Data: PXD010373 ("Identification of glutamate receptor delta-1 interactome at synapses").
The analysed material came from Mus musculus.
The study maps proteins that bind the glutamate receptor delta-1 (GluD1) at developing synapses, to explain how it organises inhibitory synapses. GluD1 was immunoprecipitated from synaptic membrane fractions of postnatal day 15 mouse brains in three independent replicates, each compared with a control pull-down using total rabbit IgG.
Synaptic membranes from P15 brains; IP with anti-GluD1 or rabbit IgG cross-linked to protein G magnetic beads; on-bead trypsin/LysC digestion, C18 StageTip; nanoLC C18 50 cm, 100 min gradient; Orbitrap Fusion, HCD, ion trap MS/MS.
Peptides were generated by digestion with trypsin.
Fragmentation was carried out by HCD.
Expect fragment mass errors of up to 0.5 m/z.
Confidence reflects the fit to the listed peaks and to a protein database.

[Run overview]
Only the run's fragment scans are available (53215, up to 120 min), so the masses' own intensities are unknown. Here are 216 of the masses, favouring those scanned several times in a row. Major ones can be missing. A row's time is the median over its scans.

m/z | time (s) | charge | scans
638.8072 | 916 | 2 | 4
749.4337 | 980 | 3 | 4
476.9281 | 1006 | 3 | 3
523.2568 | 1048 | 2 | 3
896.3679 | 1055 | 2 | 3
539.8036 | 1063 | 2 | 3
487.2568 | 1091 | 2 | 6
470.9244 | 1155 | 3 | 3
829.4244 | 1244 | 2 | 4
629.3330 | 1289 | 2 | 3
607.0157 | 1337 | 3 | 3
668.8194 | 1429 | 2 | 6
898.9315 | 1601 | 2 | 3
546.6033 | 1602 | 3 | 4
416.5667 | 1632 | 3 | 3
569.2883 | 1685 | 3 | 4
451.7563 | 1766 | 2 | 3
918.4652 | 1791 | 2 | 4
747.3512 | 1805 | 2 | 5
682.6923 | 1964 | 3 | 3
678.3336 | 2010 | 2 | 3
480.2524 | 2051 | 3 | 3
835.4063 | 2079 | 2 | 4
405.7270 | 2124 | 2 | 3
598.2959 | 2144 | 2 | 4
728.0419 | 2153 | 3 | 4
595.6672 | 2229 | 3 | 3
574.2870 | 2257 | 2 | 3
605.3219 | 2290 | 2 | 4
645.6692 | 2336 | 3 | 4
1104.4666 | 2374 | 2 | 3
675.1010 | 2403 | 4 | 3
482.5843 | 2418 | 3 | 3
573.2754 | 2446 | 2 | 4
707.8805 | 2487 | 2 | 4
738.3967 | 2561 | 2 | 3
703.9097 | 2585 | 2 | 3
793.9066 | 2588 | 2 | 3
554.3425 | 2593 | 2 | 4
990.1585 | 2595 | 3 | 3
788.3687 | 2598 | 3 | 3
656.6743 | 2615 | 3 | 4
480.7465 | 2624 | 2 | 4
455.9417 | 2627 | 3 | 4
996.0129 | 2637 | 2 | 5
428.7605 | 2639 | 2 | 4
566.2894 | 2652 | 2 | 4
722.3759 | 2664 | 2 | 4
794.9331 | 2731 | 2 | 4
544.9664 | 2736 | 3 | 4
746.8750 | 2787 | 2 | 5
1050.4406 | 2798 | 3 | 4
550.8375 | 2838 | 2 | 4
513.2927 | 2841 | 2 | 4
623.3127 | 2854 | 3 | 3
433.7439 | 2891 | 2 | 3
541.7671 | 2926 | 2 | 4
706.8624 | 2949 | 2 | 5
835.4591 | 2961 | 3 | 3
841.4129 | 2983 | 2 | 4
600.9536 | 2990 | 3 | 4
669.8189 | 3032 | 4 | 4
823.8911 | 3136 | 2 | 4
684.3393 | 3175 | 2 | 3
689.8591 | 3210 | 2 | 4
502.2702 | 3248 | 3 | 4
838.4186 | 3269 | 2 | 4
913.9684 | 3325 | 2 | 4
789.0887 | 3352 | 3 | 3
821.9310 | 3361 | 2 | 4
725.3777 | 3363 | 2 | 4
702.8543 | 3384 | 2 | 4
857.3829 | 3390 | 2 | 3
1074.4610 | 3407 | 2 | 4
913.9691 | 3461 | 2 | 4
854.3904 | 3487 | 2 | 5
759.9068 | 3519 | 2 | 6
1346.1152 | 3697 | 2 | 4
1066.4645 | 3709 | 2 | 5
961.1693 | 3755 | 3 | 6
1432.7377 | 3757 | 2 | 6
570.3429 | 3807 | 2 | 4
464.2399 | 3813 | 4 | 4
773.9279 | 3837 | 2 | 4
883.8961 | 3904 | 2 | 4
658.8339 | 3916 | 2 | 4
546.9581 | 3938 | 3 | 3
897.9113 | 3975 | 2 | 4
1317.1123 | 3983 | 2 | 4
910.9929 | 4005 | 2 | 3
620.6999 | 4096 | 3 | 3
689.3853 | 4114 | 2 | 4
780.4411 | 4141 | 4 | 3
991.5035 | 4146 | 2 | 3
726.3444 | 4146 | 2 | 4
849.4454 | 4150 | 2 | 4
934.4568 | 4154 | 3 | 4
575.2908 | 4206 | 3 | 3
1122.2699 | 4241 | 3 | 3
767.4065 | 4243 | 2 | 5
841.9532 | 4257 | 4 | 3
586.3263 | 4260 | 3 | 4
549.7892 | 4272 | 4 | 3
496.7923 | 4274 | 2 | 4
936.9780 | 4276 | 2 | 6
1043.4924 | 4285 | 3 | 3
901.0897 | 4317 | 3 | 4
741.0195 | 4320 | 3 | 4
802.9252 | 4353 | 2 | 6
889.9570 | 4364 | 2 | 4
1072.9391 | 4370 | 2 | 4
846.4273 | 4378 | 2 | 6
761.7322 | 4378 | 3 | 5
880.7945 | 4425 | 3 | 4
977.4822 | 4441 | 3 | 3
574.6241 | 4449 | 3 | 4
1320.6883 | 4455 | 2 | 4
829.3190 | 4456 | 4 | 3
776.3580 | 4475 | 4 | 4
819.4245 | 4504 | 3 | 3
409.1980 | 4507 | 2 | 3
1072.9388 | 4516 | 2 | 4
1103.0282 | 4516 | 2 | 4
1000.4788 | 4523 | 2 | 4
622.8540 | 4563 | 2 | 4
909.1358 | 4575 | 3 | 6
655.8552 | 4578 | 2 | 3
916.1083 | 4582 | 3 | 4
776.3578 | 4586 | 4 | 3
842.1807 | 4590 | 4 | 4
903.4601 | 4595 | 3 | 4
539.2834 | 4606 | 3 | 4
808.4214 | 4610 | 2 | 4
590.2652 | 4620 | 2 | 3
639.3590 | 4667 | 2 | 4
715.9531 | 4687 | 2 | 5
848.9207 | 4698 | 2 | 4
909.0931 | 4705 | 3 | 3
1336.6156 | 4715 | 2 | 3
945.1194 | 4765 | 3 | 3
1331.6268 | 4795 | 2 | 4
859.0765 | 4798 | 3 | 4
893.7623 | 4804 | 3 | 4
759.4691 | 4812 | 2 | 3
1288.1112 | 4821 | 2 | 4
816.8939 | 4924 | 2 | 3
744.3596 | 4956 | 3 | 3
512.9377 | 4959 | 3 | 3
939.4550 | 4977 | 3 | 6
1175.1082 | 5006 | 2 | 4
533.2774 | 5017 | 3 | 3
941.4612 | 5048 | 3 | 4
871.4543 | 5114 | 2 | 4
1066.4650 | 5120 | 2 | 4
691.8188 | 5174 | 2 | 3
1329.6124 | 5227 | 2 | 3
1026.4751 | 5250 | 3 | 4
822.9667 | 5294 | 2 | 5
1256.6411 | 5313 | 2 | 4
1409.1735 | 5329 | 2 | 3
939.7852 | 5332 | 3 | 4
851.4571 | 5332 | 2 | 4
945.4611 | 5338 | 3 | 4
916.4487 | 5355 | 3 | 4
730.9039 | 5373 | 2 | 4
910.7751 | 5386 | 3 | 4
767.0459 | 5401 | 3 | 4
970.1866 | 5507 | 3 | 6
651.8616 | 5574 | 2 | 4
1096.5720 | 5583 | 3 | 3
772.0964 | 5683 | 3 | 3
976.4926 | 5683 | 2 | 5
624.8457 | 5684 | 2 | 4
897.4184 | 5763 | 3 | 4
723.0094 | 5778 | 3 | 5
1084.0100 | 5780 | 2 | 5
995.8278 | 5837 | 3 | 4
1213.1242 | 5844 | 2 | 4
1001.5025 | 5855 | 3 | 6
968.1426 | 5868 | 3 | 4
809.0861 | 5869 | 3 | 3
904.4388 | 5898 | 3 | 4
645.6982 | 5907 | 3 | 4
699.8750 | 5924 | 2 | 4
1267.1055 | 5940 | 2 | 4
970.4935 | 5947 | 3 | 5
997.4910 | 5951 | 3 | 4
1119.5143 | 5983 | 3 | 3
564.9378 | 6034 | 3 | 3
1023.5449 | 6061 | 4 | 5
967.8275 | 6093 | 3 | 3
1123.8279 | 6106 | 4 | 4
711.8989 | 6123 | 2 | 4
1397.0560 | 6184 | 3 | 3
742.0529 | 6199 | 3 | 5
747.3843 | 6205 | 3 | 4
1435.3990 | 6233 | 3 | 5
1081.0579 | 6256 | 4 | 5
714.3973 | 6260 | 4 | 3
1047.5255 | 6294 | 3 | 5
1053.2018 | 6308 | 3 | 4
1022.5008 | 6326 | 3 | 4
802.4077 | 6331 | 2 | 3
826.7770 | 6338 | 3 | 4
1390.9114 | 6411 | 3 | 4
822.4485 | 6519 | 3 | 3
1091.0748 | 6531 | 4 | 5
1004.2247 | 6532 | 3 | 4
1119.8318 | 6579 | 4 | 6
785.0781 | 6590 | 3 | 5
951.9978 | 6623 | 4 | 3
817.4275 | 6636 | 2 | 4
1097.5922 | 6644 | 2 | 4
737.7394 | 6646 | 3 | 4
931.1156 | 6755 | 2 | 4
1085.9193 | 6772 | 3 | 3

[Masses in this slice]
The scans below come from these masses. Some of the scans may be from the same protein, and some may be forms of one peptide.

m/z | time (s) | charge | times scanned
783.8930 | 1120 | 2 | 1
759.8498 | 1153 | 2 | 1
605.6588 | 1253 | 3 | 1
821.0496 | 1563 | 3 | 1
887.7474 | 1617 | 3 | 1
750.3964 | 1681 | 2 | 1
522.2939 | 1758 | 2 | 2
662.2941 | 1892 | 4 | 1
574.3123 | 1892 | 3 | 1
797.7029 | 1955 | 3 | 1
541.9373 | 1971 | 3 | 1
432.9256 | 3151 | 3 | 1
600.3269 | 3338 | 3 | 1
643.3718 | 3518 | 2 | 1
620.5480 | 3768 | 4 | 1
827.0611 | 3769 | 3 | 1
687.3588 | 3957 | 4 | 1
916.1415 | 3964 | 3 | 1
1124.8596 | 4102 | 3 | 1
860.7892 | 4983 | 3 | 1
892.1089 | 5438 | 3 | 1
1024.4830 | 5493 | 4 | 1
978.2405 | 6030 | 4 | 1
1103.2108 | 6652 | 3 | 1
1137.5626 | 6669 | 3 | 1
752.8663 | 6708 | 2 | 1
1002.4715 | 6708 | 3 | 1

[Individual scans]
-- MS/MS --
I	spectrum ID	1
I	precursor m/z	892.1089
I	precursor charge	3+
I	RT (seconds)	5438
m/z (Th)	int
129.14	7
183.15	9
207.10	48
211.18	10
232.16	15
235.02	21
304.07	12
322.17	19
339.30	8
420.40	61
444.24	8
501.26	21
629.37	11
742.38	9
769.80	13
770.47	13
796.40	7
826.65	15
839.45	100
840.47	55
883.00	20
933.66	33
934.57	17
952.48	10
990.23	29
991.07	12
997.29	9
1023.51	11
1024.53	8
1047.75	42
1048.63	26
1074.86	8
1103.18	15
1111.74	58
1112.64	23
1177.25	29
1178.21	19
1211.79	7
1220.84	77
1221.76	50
Best candidate: SFSMQDLTLIRDEDALPLQGPDGR [very high]
Ion assignments:
m/z 207.10: a2
m/z 232.16: y2
m/z 235.02: b2
m/z 304.07: b3-H2O
m/z 322.17: b3
m/z 420.40: y8 2+
m/z 444.24: y4
m/z 501.26: y5
m/z 629.37: y6
m/z 742.38: y7
m/z 769.80: y14 2+
m/z 826.65: y15 2+ or b14 2+
m/z 839.45: y8
m/z 840.47: y8 isotope
m/z 883.00: y16 2+
m/z 933.66: y17 2+
m/z 952.48: y9
m/z 990.23: y18 2+
m/z 1023.51: b9 or y10
m/z 1047.75: y19 2+
m/z 1111.74: y20 2+
m/z 1177.25: y21 2+
m/z 1211.79: y22-H2O 2+
m/z 1220.84: y22 2+

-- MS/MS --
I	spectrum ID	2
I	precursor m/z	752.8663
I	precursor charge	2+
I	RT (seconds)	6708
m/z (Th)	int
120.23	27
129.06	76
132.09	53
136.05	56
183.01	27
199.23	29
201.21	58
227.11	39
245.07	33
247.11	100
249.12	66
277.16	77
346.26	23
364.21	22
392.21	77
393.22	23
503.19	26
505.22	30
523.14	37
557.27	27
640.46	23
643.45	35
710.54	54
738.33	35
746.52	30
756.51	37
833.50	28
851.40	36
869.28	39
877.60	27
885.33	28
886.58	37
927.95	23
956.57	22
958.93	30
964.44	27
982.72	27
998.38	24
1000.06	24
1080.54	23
Best candidate: YLSMSSSIIFEDI [very high]
Ion assignments:
m/z 120.23: immonium F
m/z 132.09: y1
m/z 247.11: y2
m/z 249.12: a2
m/z 277.16: b2
m/z 346.26: b3-H2O
m/z 364.21: b3
m/z 505.22: y4-H2O
m/z 523.14: y4
m/z 738.33: b7-H2O
m/z 756.51: b7
m/z 851.40: b8-H2O
m/z 869.28: b8
m/z 964.44: b9-H2O
m/z 982.72: b9

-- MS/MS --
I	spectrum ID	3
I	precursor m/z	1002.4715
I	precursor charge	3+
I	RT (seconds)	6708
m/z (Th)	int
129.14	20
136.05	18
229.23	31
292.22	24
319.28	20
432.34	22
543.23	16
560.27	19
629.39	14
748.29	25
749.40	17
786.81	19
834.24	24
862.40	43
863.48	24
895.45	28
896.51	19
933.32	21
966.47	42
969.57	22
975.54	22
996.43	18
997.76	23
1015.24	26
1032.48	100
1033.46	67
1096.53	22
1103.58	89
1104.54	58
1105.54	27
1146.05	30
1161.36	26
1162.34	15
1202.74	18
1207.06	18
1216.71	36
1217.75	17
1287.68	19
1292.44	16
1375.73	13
Best candidate: GYAFCEYVDINVTDQAIAGLNGMQLGDK [very high]
Ion assignments:
m/z 129.14: y1-H2O
m/z 136.05: immonium Y
m/z 292.22: b3
m/z 319.28: y3
m/z 432.34: y4
m/z 543.23: y5-NH3
m/z 560.27: y5
m/z 748.29: y7
m/z 786.81: b14-H2O 2+
m/z 834.24: b7
m/z 862.40: y8
m/z 863.48: y8 isotope
m/z 895.45: b16 2+
m/z 933.32: b8
m/z 975.54: y9
m/z 996.43: precursor-H2O 3+
m/z 1032.48: y10
m/z 1033.46: y10 isotope
m/z 1103.58: y11
m/z 1104.54: y11 isotope
m/z 1161.36: b10
m/z 1162.34: b10 isotope
m/z 1216.71: y12
m/z 1217.75: y12 isotope
m/z 1287.68: y13

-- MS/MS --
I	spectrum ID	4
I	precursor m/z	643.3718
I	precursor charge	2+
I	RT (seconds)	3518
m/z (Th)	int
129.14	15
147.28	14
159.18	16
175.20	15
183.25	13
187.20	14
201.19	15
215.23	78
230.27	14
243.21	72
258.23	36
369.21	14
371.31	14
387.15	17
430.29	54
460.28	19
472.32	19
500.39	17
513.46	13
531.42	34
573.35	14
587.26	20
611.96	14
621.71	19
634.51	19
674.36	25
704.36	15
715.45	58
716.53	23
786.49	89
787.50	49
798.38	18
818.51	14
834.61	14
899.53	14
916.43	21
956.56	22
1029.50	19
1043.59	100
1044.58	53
Best candidate: LESGLAALTPSVK [very high]
Ion assignments:
m/z 129.14: y1-H2O
m/z 215.23: a2
m/z 243.21: b2
m/z 369.21: b4-H2O
m/z 387.15: b4
m/z 430.29: y4
m/z 472.32: a5
m/z 500.39: b5
m/z 513.46: y11-H2O 2+ or y5-H2O
m/z 531.42: y5
m/z 634.51: precursor-H2O 2+
m/z 715.45: y7
m/z 716.53: y7 isotope
m/z 786.49: y8
m/z 787.50: y8 isotope
m/z 899.53: y9
m/z 956.56: y10
m/z 1043.59: y11
m/z 1044.58: y11 isotope

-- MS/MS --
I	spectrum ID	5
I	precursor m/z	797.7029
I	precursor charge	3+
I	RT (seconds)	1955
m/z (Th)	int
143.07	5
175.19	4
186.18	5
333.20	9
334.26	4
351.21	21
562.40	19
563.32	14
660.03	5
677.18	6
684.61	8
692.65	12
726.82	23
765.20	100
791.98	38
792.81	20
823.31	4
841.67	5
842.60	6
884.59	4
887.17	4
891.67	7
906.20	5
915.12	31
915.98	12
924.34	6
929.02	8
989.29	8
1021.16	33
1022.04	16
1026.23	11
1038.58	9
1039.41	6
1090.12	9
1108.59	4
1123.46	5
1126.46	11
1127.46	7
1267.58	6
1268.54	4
Best candidate: NVHPDPKESNFSDTTTNWSSK [high]
Ion assignments:
m/z 186.18: a2
m/z 333.20: b3-H2O
m/z 351.21: b3
m/z 677.18: b12 2+
m/z 726.82: y19 3+
m/z 791.98: precursor-H2O 3+
m/z 823.31: y7
m/z 915.12: y16 2+
m/z 924.34: y8
m/z 1021.16: y18 2+
m/z 1108.59: y10-H2O
m/z 1126.46: y10
m/z 1127.46: y10 isotope

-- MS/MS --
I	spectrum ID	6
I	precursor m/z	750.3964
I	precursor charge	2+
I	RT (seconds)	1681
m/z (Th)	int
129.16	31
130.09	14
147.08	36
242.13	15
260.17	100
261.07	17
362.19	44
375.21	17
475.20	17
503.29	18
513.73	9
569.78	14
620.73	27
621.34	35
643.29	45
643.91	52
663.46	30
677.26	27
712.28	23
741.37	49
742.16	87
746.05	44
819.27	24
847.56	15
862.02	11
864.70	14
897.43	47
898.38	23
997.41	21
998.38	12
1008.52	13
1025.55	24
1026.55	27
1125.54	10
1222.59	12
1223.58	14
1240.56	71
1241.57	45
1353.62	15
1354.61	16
Best candidate: VDFLQHQEKDIK [very high]
Ion assignments:
m/z 129.16: y1-H2O
m/z 147.08: y1
m/z 242.13: y2-H2O
m/z 260.17: y2
m/z 362.19: b3
m/z 375.21: y3
m/z 475.20: b4
m/z 503.29: y4
m/z 513.73: y8 2+
m/z 569.78: y9 2+
m/z 620.73: b10 2+
m/z 643.29: y10 2+
m/z 677.26: b11 2+
m/z 741.37: precursor-H2O 2+
m/z 742.16: precursor-NH3 2+
m/z 897.43: y7
m/z 898.38: y7 isotope
m/z 997.41: b8
m/z 998.38: b8 isotope
m/z 1008.52: y8-NH3
m/z 1025.55: y8
m/z 1125.54: b9
m/z 1222.59: b10-H2O
m/z 1223.58: b10-NH3
m/z 1240.56: b10
m/z 1241.57: b10 isotope
m/z 1353.62: b11
m/z 1354.61: b11 isotope

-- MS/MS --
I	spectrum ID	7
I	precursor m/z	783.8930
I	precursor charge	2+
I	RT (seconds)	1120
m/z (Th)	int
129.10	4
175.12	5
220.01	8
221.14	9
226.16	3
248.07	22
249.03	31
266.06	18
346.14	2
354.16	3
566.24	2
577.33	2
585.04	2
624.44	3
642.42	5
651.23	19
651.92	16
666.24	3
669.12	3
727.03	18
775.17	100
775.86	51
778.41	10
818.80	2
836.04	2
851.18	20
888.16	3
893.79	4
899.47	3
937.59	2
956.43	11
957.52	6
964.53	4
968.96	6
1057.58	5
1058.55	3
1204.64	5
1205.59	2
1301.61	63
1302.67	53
Best candidate: QHPFTGSTSNHVVR [very high]
Ion assignments:
m/z 175.12: y1
m/z 248.07: b2-H2O
m/z 249.03: b2-NH3
m/z 266.06: b2
m/z 346.14: b3-NH3
m/z 624.44: y5
m/z 642.42: y12-H2O 2+
m/z 651.23: b6-NH3
m/z 775.17: precursor-H2O 2+
m/z 775.86: precursor-NH3 2+
m/z 899.47: y8
m/z 956.43: y9
m/z 957.52: y9 isotope
m/z 1204.64: y11
m/z 1205.59: y11 isotope
m/z 1301.61: y12
m/z 1302.67: y12 isotope

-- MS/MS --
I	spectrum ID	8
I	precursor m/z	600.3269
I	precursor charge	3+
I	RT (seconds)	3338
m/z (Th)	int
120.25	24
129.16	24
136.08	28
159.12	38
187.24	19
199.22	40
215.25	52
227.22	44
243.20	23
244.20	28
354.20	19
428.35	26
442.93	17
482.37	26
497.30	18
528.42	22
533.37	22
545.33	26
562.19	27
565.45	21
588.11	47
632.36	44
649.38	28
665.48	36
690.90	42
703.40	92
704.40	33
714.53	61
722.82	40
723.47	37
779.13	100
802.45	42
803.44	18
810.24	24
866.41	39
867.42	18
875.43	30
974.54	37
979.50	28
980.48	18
Best candidate: ELEVERQIVASQLER [very high]
Ion assignments:
m/z 215.25: a2
m/z 243.20: b2
m/z 354.20: b3-H2O
m/z 442.93: b7 2+
m/z 528.42: y4-NH3
m/z 545.33: y4
m/z 632.36: y5
m/z 703.40: y6
m/z 704.40: y6 isotope
m/z 714.53: y12 2+
m/z 779.13: y13 2+
m/z 802.45: y7
m/z 803.44: y7 isotope
m/z 979.50: b8-H2O
m/z 980.48: b8-H2O isotope

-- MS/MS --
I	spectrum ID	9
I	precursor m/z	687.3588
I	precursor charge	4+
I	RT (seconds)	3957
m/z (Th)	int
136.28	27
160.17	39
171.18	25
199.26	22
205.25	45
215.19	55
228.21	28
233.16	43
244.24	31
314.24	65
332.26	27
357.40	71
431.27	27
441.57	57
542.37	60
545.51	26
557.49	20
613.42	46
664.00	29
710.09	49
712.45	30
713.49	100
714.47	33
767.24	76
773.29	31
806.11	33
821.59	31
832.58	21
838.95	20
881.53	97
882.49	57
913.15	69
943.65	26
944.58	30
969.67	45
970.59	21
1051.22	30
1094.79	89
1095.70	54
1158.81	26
Best candidate: MTVVQSYLGDTHYKEIPAPSALTPK [high]
Ion assignments:
m/z 136.28: immonium Y
m/z 205.25: a2
m/z 215.19: b2-H2O
m/z 233.16: b2
m/z 244.24: y2
m/z 314.24: b3-H2O
m/z 332.26: b3
m/z 357.40: y7 2+
m/z 431.27: b4
m/z 542.37: b5-NH3 or b14 3+
m/z 713.49: y7
m/z 714.47: y7 isotope
m/z 806.11: y22 3+
m/z 838.95: y23 3+
m/z 881.53: y9
m/z 882.49: y9 isotope
m/z 913.15: y17 2+
m/z 969.67: y18 2+
m/z 1051.22: y19 2+
m/z 1094.79: y20 2+
m/z 1158.81: y21 2+

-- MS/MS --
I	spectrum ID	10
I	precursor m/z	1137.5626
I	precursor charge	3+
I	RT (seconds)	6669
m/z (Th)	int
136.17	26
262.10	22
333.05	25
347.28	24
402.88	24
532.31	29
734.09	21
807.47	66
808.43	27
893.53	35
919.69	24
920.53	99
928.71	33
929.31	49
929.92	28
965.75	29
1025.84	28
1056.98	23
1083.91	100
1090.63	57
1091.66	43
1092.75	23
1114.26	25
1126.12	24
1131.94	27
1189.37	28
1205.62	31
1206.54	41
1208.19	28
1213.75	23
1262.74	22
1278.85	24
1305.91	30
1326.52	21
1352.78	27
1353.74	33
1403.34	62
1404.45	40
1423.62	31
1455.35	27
Best candidate: NFAFLEFRSVDETTQAMAFDGIIFQGQSLK [very high]
Ion assignments:
m/z 262.10: b2
m/z 333.05: b3
m/z 347.28: y3
m/z 532.31: y5
m/z 807.47: y7
m/z 808.43: y7 isotope
m/z 893.53: b15 2+
m/z 920.53: y8
m/z 929.31: b16 2+
m/z 1090.63: y10
m/z 1091.66: y10 isotope
m/z 1131.94: precursor-H2O 3+
m/z 1189.37: b21 2+
m/z 1205.62: y11
m/z 1262.74: y23-H2O 2+
m/z 1326.52: b11
m/z 1352.78: y12
m/z 1423.62: y13

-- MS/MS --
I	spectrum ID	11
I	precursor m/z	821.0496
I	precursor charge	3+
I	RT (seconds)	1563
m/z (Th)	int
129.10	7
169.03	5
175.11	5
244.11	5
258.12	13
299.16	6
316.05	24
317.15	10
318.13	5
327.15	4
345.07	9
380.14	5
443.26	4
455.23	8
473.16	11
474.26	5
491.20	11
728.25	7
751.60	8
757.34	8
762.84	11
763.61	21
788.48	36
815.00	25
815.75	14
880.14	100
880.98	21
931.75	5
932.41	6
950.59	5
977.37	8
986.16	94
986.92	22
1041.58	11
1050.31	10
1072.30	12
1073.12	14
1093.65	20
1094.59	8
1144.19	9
Best candidate: SSTSQPDPRTETSEDDLGDKAPK [high]
Ion assignments:
m/z 129.10: y1-H2O
m/z 175.11: b2
m/z 244.11: y2
m/z 258.12: b3-H2O
m/z 345.07: b4-H2O
m/z 443.26: y4
m/z 473.16: b5-H2O
m/z 491.20: b5
m/z 728.25: y7
m/z 815.00: precursor-H2O 3+
m/z 880.14: y16 2+
m/z 986.16: y18 2+
m/z 1050.31: y19 2+
m/z 1093.65: y20 2+
m/z 1144.19: y21 2+

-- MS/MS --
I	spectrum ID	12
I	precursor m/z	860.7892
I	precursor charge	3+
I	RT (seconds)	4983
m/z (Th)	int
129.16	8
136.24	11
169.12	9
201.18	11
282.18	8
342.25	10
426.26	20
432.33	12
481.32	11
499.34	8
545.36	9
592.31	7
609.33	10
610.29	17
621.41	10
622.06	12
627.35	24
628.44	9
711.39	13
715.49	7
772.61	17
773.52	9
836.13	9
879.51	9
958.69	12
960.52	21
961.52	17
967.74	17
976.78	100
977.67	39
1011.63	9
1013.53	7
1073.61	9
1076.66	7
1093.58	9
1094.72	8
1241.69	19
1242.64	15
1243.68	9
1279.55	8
Best candidate: NSPSLQPPSPGSSTPALTSGGILGLSR via the M+2 peak [high]
Ion assignments:
m/z 282.18: b3-NH3
m/z 432.33: y4
m/z 481.32: b5-H2O
m/z 499.34: b5
m/z 545.36: y5
m/z 609.33: b6-H2O
m/z 621.41: y13 2+
m/z 627.35: b6
m/z 628.44: b6 isotope
m/z 772.61: y8
m/z 773.52: y8 isotope
m/z 836.13: y18 2+
m/z 879.51: y19 2+
m/z 960.52: y10
m/z 967.74: y21-H2O 2+
m/z 976.78: y21 2+
m/z 1073.61: y11
m/z 1093.58: b24-H2O 2+
m/z 1241.69: y13
m/z 1242.64: y13 isotope

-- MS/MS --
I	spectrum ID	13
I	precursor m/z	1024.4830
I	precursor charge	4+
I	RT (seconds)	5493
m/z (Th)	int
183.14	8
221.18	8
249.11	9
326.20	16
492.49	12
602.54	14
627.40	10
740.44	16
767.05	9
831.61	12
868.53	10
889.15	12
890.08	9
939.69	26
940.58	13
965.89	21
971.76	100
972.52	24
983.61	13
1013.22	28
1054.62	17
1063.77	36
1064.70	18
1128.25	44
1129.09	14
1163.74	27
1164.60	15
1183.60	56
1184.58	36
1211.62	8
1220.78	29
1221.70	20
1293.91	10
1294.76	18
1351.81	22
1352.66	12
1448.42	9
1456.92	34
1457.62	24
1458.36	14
Best candidate: DRIELLQDAEPLDFNAETFTDESLEPESGRYQPGGR [very high]
Ion assignments:
m/z 492.49: b8 2+
m/z 602.54: y11 2+
m/z 627.40: b5
m/z 740.44: b6
m/z 767.05: y14 2+
m/z 831.61: y15 2+
m/z 868.53: b7
m/z 889.15: y16 2+
m/z 939.69: y17 2+
m/z 971.76: y26 3+
m/z 983.61: b8
m/z 1013.22: y18 2+
m/z 1054.62: b9
m/z 1063.77: y19 2+
m/z 1128.25: y20 2+
m/z 1163.74: y21 2+
m/z 1183.60: b10
m/z 1184.58: b10 isotope
m/z 1211.62: y22-H2O 2+
m/z 1220.78: y22 2+
m/z 1293.91: y23 2+
m/z 1351.81: y24 2+
m/z 1456.92: y26 2+

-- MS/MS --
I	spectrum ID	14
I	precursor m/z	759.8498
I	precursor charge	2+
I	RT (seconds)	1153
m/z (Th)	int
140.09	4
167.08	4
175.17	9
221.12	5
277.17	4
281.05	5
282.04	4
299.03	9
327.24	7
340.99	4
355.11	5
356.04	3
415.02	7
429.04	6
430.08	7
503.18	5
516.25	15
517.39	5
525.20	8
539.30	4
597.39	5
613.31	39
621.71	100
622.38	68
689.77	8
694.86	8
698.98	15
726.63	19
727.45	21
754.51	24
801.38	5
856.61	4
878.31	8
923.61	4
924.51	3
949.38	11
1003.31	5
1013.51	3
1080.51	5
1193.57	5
Best candidate: FEPPQSDSDGQRR [low]
Ion assignments:
m/z 175.17: y1
m/z 277.17: b2
m/z 516.25: y4
m/z 517.39: y4 isotope
m/z 525.20: y9 2+
m/z 621.71: y11 2+
m/z 801.38: b7
m/z 1003.31: b9

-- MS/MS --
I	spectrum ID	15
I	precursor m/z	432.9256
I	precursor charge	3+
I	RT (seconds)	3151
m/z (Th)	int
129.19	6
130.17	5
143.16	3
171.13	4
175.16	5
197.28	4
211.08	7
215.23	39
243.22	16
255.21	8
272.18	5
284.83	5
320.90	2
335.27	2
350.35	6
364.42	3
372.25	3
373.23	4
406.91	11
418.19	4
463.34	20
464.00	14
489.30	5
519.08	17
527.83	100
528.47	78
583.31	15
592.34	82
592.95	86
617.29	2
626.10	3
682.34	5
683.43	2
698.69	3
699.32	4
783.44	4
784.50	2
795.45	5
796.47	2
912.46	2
Best candidate: LEEILRGLTPR [very high]
Ion assignments:
m/z 175.16: y1
m/z 215.23: a2
m/z 243.22: b2
m/z 255.21: y2-NH3
m/z 350.35: y6 2+
m/z 372.25: b3
m/z 373.23: y3
m/z 406.91: y7 2+
m/z 519.08: y9-H2O 2+
m/z 527.83: y9 2+
m/z 583.31: y10-H2O 2+
m/z 592.34: y10 2+
m/z 699.32: y6
m/z 795.45: y7-NH3
m/z 796.47: y7-NH3 isotope

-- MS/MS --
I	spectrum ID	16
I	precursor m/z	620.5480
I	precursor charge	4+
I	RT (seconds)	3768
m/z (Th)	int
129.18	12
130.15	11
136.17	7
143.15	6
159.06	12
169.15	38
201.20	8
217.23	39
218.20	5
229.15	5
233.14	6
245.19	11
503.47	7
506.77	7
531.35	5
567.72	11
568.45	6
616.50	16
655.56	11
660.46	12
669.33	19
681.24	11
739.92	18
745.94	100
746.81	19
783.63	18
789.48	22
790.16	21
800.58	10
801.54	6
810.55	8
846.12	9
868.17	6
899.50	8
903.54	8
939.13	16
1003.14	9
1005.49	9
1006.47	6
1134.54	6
Best candidate: LMTEKADAEENLEDVMEEVRK [very high]
Ion assignments:
m/z 129.18: y1-H2O
m/z 217.23: a2
m/z 245.19: b2
m/z 503.47: y8 2+
m/z 531.35: y4
m/z 567.72: y9 2+
m/z 660.46: y5
m/z 669.33: y17 3+
m/z 681.24: y11 2+
m/z 745.94: y12 2+ or y19 3+
m/z 783.63: y20-H2O 3+
m/z 789.48: b7
m/z 810.55: y13 2+
m/z 846.12: y14 2+
m/z 903.54: y15 2+
m/z 939.13: y16 2+
m/z 1003.14: y17 2+
m/z 1005.49: y8
m/z 1006.47: y8 isotope
m/z 1134.54: y9

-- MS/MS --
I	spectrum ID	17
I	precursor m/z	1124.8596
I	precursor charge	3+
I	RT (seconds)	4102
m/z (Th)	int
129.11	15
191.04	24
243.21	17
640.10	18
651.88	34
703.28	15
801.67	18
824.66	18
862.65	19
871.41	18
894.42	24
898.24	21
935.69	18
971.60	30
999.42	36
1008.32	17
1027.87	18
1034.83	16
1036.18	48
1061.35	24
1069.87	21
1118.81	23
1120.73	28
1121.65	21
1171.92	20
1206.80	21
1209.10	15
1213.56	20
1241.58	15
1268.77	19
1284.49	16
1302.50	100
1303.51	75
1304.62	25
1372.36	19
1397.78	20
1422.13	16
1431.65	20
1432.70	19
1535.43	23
Best candidate: LAWNKPIANMSAVDTEEAEPDEEERENITA [high]
Ion assignments:
m/z 191.04: y2
m/z 243.21: b4 2+
m/z 651.88: y11 2+
m/z 703.28: y6
m/z 862.65: b16-H2O 2+
m/z 871.41: b16 2+
m/z 894.42: b8
m/z 935.69: b17 2+
m/z 971.60: b18 2+
m/z 1008.32: b9
m/z 1036.18: b19 2+
m/z 1118.81: precursor-H2O 3+
m/z 1206.80: b22 2+
m/z 1284.49: y11-H2O
m/z 1302.50: y11
m/z 1303.51: y11 isotope
m/z 1431.65: y12
m/z 1432.70: y12 isotope
m/z 1535.43: b27 2+

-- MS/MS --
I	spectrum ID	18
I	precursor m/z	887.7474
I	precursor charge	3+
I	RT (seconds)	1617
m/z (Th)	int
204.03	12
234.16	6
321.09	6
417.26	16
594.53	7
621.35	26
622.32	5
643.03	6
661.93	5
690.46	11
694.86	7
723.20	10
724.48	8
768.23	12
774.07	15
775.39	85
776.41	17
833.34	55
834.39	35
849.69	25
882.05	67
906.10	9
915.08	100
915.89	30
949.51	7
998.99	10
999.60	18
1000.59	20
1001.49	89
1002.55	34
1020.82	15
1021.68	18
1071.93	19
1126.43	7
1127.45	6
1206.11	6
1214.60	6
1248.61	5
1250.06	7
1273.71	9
Best candidate: NRNVHPDPKESNFSDTTTNWSSK [high]
Ion assignments:
m/z 234.16: y2
m/z 321.09: y3
m/z 417.26: b7 2+
m/z 594.53: b10 2+
m/z 621.35: y5 or b5
m/z 690.46: a6
m/z 768.23: b13 2+
m/z 833.34: b7
m/z 834.39: b7 isotope
m/z 882.05: precursor-H2O 3+
m/z 906.10: y16-H2O 2+
m/z 915.08: y16 2+
m/z 1020.82: y18 2+ or b18 2+
m/z 1126.43: y10
m/z 1127.45: y10 isotope
m/z 1214.60: b21 2+
m/z 1273.71: y11

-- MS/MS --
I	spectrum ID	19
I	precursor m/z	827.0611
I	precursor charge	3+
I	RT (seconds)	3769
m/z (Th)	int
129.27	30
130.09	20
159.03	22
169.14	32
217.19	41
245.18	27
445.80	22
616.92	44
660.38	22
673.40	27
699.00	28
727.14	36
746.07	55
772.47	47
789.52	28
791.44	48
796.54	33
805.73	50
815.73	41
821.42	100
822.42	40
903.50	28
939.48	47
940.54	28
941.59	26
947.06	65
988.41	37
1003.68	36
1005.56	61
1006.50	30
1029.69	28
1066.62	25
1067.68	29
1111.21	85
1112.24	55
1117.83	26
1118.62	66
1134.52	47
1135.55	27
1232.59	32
Same neutral mass as scan 16, in a different charge state and at about the same time. Shared peaks include scan 16's b2, y5, y8, y9 and y15 2+.
Best candidate: LMTEKADAEENLEDVMEEVRK [very high]
Ion assignments:
m/z 217.19: a2
m/z 245.18: b2
m/z 445.80: y7 2+
m/z 616.92: b11 2+
m/z 660.38: y5
m/z 673.40: b12 2+
m/z 746.07: y12 2+
m/z 789.52: b7 or y20 3+
m/z 791.44: y6
m/z 821.42: precursor-H2O 3+
m/z 903.50: y15 2+
m/z 1005.56: y8
m/z 1006.50: y8 isotope
m/z 1067.68: y18 2+
m/z 1117.83: y19 2+
m/z 1134.52: y9
m/z 1135.55: y9 isotope
m/z 1232.59: b11

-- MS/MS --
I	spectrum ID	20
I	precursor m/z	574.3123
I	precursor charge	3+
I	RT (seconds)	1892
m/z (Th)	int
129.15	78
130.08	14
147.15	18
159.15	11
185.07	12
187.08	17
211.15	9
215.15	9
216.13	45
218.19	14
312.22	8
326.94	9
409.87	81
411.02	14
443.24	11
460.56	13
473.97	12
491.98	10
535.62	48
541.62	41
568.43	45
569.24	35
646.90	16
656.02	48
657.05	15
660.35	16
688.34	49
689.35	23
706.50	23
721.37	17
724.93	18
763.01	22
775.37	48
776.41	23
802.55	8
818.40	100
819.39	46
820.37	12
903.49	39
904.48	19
Best candidate: DRLGFVSKPSVSATEK [high]
Ion assignments:
m/z 129.15: y1-H2O
m/z 147.15: y1
m/z 409.87: y8 2+
m/z 473.97: y9 2+
m/z 491.98: b9-H2O 2+
m/z 568.43: precursor-H2O 3+
m/z 688.34: b6
m/z 689.35: b6 isotope
m/z 721.37: y7
m/z 775.37: b7
m/z 776.41: b7 isotope
m/z 818.40: y8
m/z 819.39: y8 isotope
m/z 903.49: b8
m/z 904.48: b8 isotope

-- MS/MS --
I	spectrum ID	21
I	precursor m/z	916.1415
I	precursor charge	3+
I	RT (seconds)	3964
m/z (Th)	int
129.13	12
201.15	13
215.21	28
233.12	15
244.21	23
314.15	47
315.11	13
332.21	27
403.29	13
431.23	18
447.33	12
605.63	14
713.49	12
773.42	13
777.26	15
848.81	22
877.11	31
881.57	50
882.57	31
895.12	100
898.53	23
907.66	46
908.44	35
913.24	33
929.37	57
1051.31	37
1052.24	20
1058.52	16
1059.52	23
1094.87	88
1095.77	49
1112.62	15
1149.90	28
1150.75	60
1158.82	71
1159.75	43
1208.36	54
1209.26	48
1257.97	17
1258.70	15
Same neutral mass as scan 9, at another charge and at about the same time. Shared peaks include scan 9's b4, y2, y7, y9, y17 2+, y19 2+, y20 2+ and y21 2+.
Best candidate: MTVVQSYLGDTHYKEIPAPSALTPK [high]
Ion assignments:
m/z 129.13: y1-H2O
m/z 215.21: b2-H2O
m/z 233.12: b2
m/z 244.21: y2
m/z 314.15: b3-H2O
m/z 332.21: b3
m/z 403.29: a4
m/z 431.23: b4
m/z 713.49: y7
m/z 877.11: b15 2+
m/z 881.57: y9
m/z 882.57: y9 isotope
m/z 913.24: y17 2+
m/z 1051.31: y19 2+
m/z 1094.87: y20 2+
m/z 1149.90: y21-H2O 2+
m/z 1158.82: y21 2+
m/z 1208.36: y22 2+
m/z 1257.97: y23 2+

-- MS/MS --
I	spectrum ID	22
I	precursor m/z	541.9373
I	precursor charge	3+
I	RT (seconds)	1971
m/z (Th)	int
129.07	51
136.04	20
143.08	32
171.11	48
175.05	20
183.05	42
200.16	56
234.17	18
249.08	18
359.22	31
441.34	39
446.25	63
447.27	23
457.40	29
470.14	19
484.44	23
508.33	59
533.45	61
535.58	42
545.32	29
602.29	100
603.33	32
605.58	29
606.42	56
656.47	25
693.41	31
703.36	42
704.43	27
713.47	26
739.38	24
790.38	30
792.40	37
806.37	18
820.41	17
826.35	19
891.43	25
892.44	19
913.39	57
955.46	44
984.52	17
Best candidate: AQSPSYVTSTGVSPSR [very high]
Ion assignments:
m/z 136.04: immonium Y
m/z 175.05: y1
m/z 183.05: b2-NH3
m/z 200.16: b2
m/z 359.22: y3
m/z 446.25: y4
m/z 447.27: y4 isotope
m/z 545.32: y5
m/z 602.29: y6
m/z 603.33: y6 isotope
m/z 703.36: y7
m/z 790.38: y8
m/z 891.43: y9

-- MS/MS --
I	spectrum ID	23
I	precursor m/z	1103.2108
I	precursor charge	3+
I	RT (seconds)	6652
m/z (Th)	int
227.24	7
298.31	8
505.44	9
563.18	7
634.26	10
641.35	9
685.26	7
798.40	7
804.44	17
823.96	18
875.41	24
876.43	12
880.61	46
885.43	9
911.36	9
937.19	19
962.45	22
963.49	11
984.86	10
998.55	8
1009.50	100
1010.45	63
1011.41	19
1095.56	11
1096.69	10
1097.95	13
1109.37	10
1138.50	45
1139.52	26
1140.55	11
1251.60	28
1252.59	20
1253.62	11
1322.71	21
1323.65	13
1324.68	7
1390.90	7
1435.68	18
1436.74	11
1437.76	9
Best candidate: EAAYQAGLASPENSEQLIIALEPEAASIYCR [high]
Ion assignments:
m/z 505.44: y9 2+
m/z 563.18: b5
m/z 634.26: b6
m/z 641.35: y5
m/z 804.44: b8
m/z 823.96: b16 2+
m/z 875.41: b9
m/z 876.43: b9 isotope
m/z 880.61: b17 2+
m/z 937.19: b18 2+
m/z 962.45: b10
m/z 963.49: b10 isotope
m/z 1009.50: y9
m/z 1010.45: y9 isotope
m/z 1138.50: y10
m/z 1139.52: y10 isotope
m/z 1251.60: y11
m/z 1322.71: y12
m/z 1323.65: y12 isotope
m/z 1435.68: y13
m/z 1436.74: y13 isotope

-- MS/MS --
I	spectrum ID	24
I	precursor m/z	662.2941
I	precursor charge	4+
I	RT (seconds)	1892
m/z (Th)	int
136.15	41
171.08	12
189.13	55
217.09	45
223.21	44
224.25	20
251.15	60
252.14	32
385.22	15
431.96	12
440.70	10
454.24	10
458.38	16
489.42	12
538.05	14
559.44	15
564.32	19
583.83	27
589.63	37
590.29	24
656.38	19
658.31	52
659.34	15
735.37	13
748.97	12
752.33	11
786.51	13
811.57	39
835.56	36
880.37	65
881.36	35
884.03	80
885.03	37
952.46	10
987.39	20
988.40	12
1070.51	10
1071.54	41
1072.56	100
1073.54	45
Best candidate: SEYDRTQPPMQYYNSQGDTTHK [high]
Ion assignments:
m/z 136.15: immonium Y
m/z 189.13: a2
m/z 217.09: b2
m/z 385.22: y3
m/z 440.70: b7 2+
m/z 489.42: b8 2+
m/z 538.05: b9 2+
m/z 589.63: y15 3+
m/z 658.31: y6
m/z 659.34: y6 isotope
m/z 735.37: b6-NH3
m/z 748.97: b12 2+
m/z 752.33: b6
m/z 786.51: y7
m/z 835.56: y14 2+
m/z 880.37: b7
m/z 881.36: b7 isotope
m/z 884.03: y15 2+
m/z 987.39: y9
m/z 988.40: y9 isotope

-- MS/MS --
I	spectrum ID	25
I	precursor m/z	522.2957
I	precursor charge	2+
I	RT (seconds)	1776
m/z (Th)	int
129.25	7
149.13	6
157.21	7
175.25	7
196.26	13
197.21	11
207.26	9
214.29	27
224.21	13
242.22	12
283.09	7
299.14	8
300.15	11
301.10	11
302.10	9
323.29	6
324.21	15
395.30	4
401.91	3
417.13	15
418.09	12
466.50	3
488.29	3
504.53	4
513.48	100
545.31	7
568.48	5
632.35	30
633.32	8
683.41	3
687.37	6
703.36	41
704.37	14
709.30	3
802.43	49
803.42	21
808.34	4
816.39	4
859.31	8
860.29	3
Relative to scan 8, this peptide measures about 755.38 Da lighter. The peaks in common include that scan's y4, y5, y6 and y7. Moved by the same mass, divided by the ion's charge: that scan's y13 2+ to 401.91 (y7 2+ here).
Best candidate: QIVASQLER [very high]
Ion assignments:
m/z 157.21: y1-H2O
m/z 175.25: y1
m/z 214.29: a2
m/z 224.21: b2-H2O
m/z 242.22: b2
m/z 323.29: b3-H2O
m/z 324.21: b3-NH3
m/z 395.30: b4-NH3
m/z 401.91: y7 2+
m/z 417.13: y3
m/z 513.48: precursor-H2O 2+
m/z 545.31: y4
m/z 632.35: y5
m/z 633.32: y5 isotope
m/z 703.36: y6
m/z 704.37: y6 isotope
m/z 802.43: y7
m/z 803.42: y7 isotope

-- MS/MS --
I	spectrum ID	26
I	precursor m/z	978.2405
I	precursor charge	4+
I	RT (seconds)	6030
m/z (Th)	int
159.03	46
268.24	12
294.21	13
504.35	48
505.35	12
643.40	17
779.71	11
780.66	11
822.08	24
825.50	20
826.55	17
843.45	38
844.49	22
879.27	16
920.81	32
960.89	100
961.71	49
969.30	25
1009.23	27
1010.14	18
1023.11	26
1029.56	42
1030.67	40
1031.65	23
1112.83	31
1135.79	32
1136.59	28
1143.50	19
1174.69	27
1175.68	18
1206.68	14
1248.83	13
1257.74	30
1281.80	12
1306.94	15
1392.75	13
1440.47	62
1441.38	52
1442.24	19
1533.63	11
Best candidate: HGVSYVSLWPGLVQTEMVKEFMAKEDTPEDPLFK via the M+2 peak [low]
Ion assignments:
m/z 159.03: immonium W
m/z 294.21: y2 or b3
m/z 504.35: y4
m/z 505.35: y4 isotope
m/z 643.40: b6
m/z 825.50: b8-H2O
m/z 843.45: b8
m/z 844.49: b8 isotope
m/z 960.89: y25 3+
m/z 1029.56: b9
m/z 1135.79: b30 3+
m/z 1306.94: y22 2+
m/z 1440.47: y25 2+
m/z 1533.63: y26 2+

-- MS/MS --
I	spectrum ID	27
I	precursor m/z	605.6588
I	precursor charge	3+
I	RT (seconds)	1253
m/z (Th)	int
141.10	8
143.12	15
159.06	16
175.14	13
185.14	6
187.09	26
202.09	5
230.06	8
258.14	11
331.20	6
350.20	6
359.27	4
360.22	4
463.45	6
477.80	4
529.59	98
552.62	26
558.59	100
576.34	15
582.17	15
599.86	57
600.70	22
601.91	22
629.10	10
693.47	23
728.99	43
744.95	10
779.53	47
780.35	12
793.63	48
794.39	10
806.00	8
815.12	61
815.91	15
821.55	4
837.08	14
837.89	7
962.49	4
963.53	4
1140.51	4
Best candidate: AASPYSQRPASPTAVRR [very high]
Ion assignments:
m/z 143.12: b2
m/z 175.14: y1
m/z 202.09: a3
m/z 230.06: b3
m/z 331.20: y2
m/z 350.20: y6 2+
m/z 477.80: y9 2+
m/z 529.59: y14 3+
m/z 552.62: y15-H2O 3+ or y15-NH3 3+
m/z 558.59: y15 3+ or b11 2+
m/z 582.17: y16 3+
m/z 599.86: precursor-H2O 3+
m/z 693.47: b14 2+
m/z 744.95: y13 2+
m/z 793.63: y14 2+
m/z 837.08: y15 2+

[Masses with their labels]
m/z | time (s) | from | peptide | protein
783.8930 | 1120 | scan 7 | QHPFTGSTSNHVVR | Pkp4
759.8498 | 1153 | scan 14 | FEPPQSDSDGQRR (only a guess) | U2surp, if the peptide is right
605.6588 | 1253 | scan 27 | AASPYSQRPASPTAVRR | Pkp4
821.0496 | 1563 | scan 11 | SSTSQPDPRTETSEDDLGDKAPK | Reep2
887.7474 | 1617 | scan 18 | NRNVHPDPKESNFSDTTTNWSSK | Lmbrd2
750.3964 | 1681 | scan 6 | VDFLQHQEKDIK | Rbm26
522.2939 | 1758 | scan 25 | QIVASQLER | Pkp4 (or a close relative)
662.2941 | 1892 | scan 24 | SEYDRTQPPMQYYNSQGDTTHK | Pkp4
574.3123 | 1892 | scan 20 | DRLGFVSKPSVSATEK | Rbm26
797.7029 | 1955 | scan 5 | NVHPDPKESNFSDTTTNWSSK | Lmbrd2
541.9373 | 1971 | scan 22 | AQSPSYVTSTGVSPSR | Pkp4
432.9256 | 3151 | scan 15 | LEEILRGLTPR | U2surp
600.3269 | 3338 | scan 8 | ELEVERQIVASQLER | Pkp4
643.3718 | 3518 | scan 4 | LESGLAALTPSVK | Arhgef40
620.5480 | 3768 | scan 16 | LMTEKADAEENLEDVMEEVRK | Lmbrd2
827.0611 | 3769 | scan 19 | LMTEKADAEENLEDVMEEVRK | Lmbrd2
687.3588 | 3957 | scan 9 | MTVVQSYLGDTHYKEIPAPSALTPK | Atp2b3
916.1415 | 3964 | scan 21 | MTVVQSYLGDTHYKEIPAPSALTPK | Atp2b3
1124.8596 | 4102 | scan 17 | LAWNKPIANMSAVDTEEAEPDEEERENITA | a variant or close relative of Rbm26
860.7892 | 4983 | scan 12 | NSPSLQPPSPGSSTPALTSGGILGLSR via the M+2 peak | Arhgef40
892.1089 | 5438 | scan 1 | SFSMQDLTLIRDEDALPLQGPDGR | Reep2
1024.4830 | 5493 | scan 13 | DRIELLQDAEPLDFNAETFTDESLEPESGRYQPGGR | Lmbrd2
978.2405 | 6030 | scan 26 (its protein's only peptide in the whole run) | HGVSYVSLWPGLVQTEMVKEFMAKEDTPEDPLFK via the M+2 peak (uncertain) | Dhrs1, if the peptide is right (rests on one peptide)
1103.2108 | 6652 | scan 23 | EAAYQAGLASPENSEQLIIALEPEAASIYCR | Hspa12a
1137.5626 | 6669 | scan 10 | NFAFLEFRSVDETTQAMAFDGIIFQGQSLK | U2af2
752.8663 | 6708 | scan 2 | YLSMSSSIIFEDI | Lmbrd2
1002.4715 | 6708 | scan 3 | GYAFCEYVDINVTDQAIAGLNGMQLGDK | U2af2

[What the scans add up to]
- Scans 1 and 11: 2 peptides of Receptor expression-enhancing protein 2 (Reep2, Q8VCD6). These scans cover residues 150-173 and 198-220 of its 254 residues.
- Scans 2, 5, 13, 16, 18 and 19: 5 peptides of G-protein coupled receptor-associated protein LMBRD2 (Lmbrd2, Q8C561). These scans cover residues 233-253, 613-635 and 646-694 of its 694 residues.
- Scans 3 and 10: 2 peptides of Splicing factor U2AF 65 kDa subunit (U2af2, P26369). These scans cover residues 196-225 and 301-328 of its 475 residues.
- Scans 4 and 12: 2 peptides of Rho guanine nucleotide exchange factor 40 (Arhgef40, Q3UPH7). These scans cover residues 1177-1189 and 1477-1503 of its 1517 residues.
- Scans 6, 17 and 20: 3 peptides of RNA-binding protein 26 (Rbm26, Q6NZN0) or of its close relatives.
- Scans 7, 8, 22, 24, 25 and 27: 6 peptides of Plakophilin-4 (Pkp4, Q68FH0). These scans cover residues 54-68, 176-189, 218-233, 270-286 and 1059-1080 of its 1190 residues. 1 of the peptides could also come from a close relative.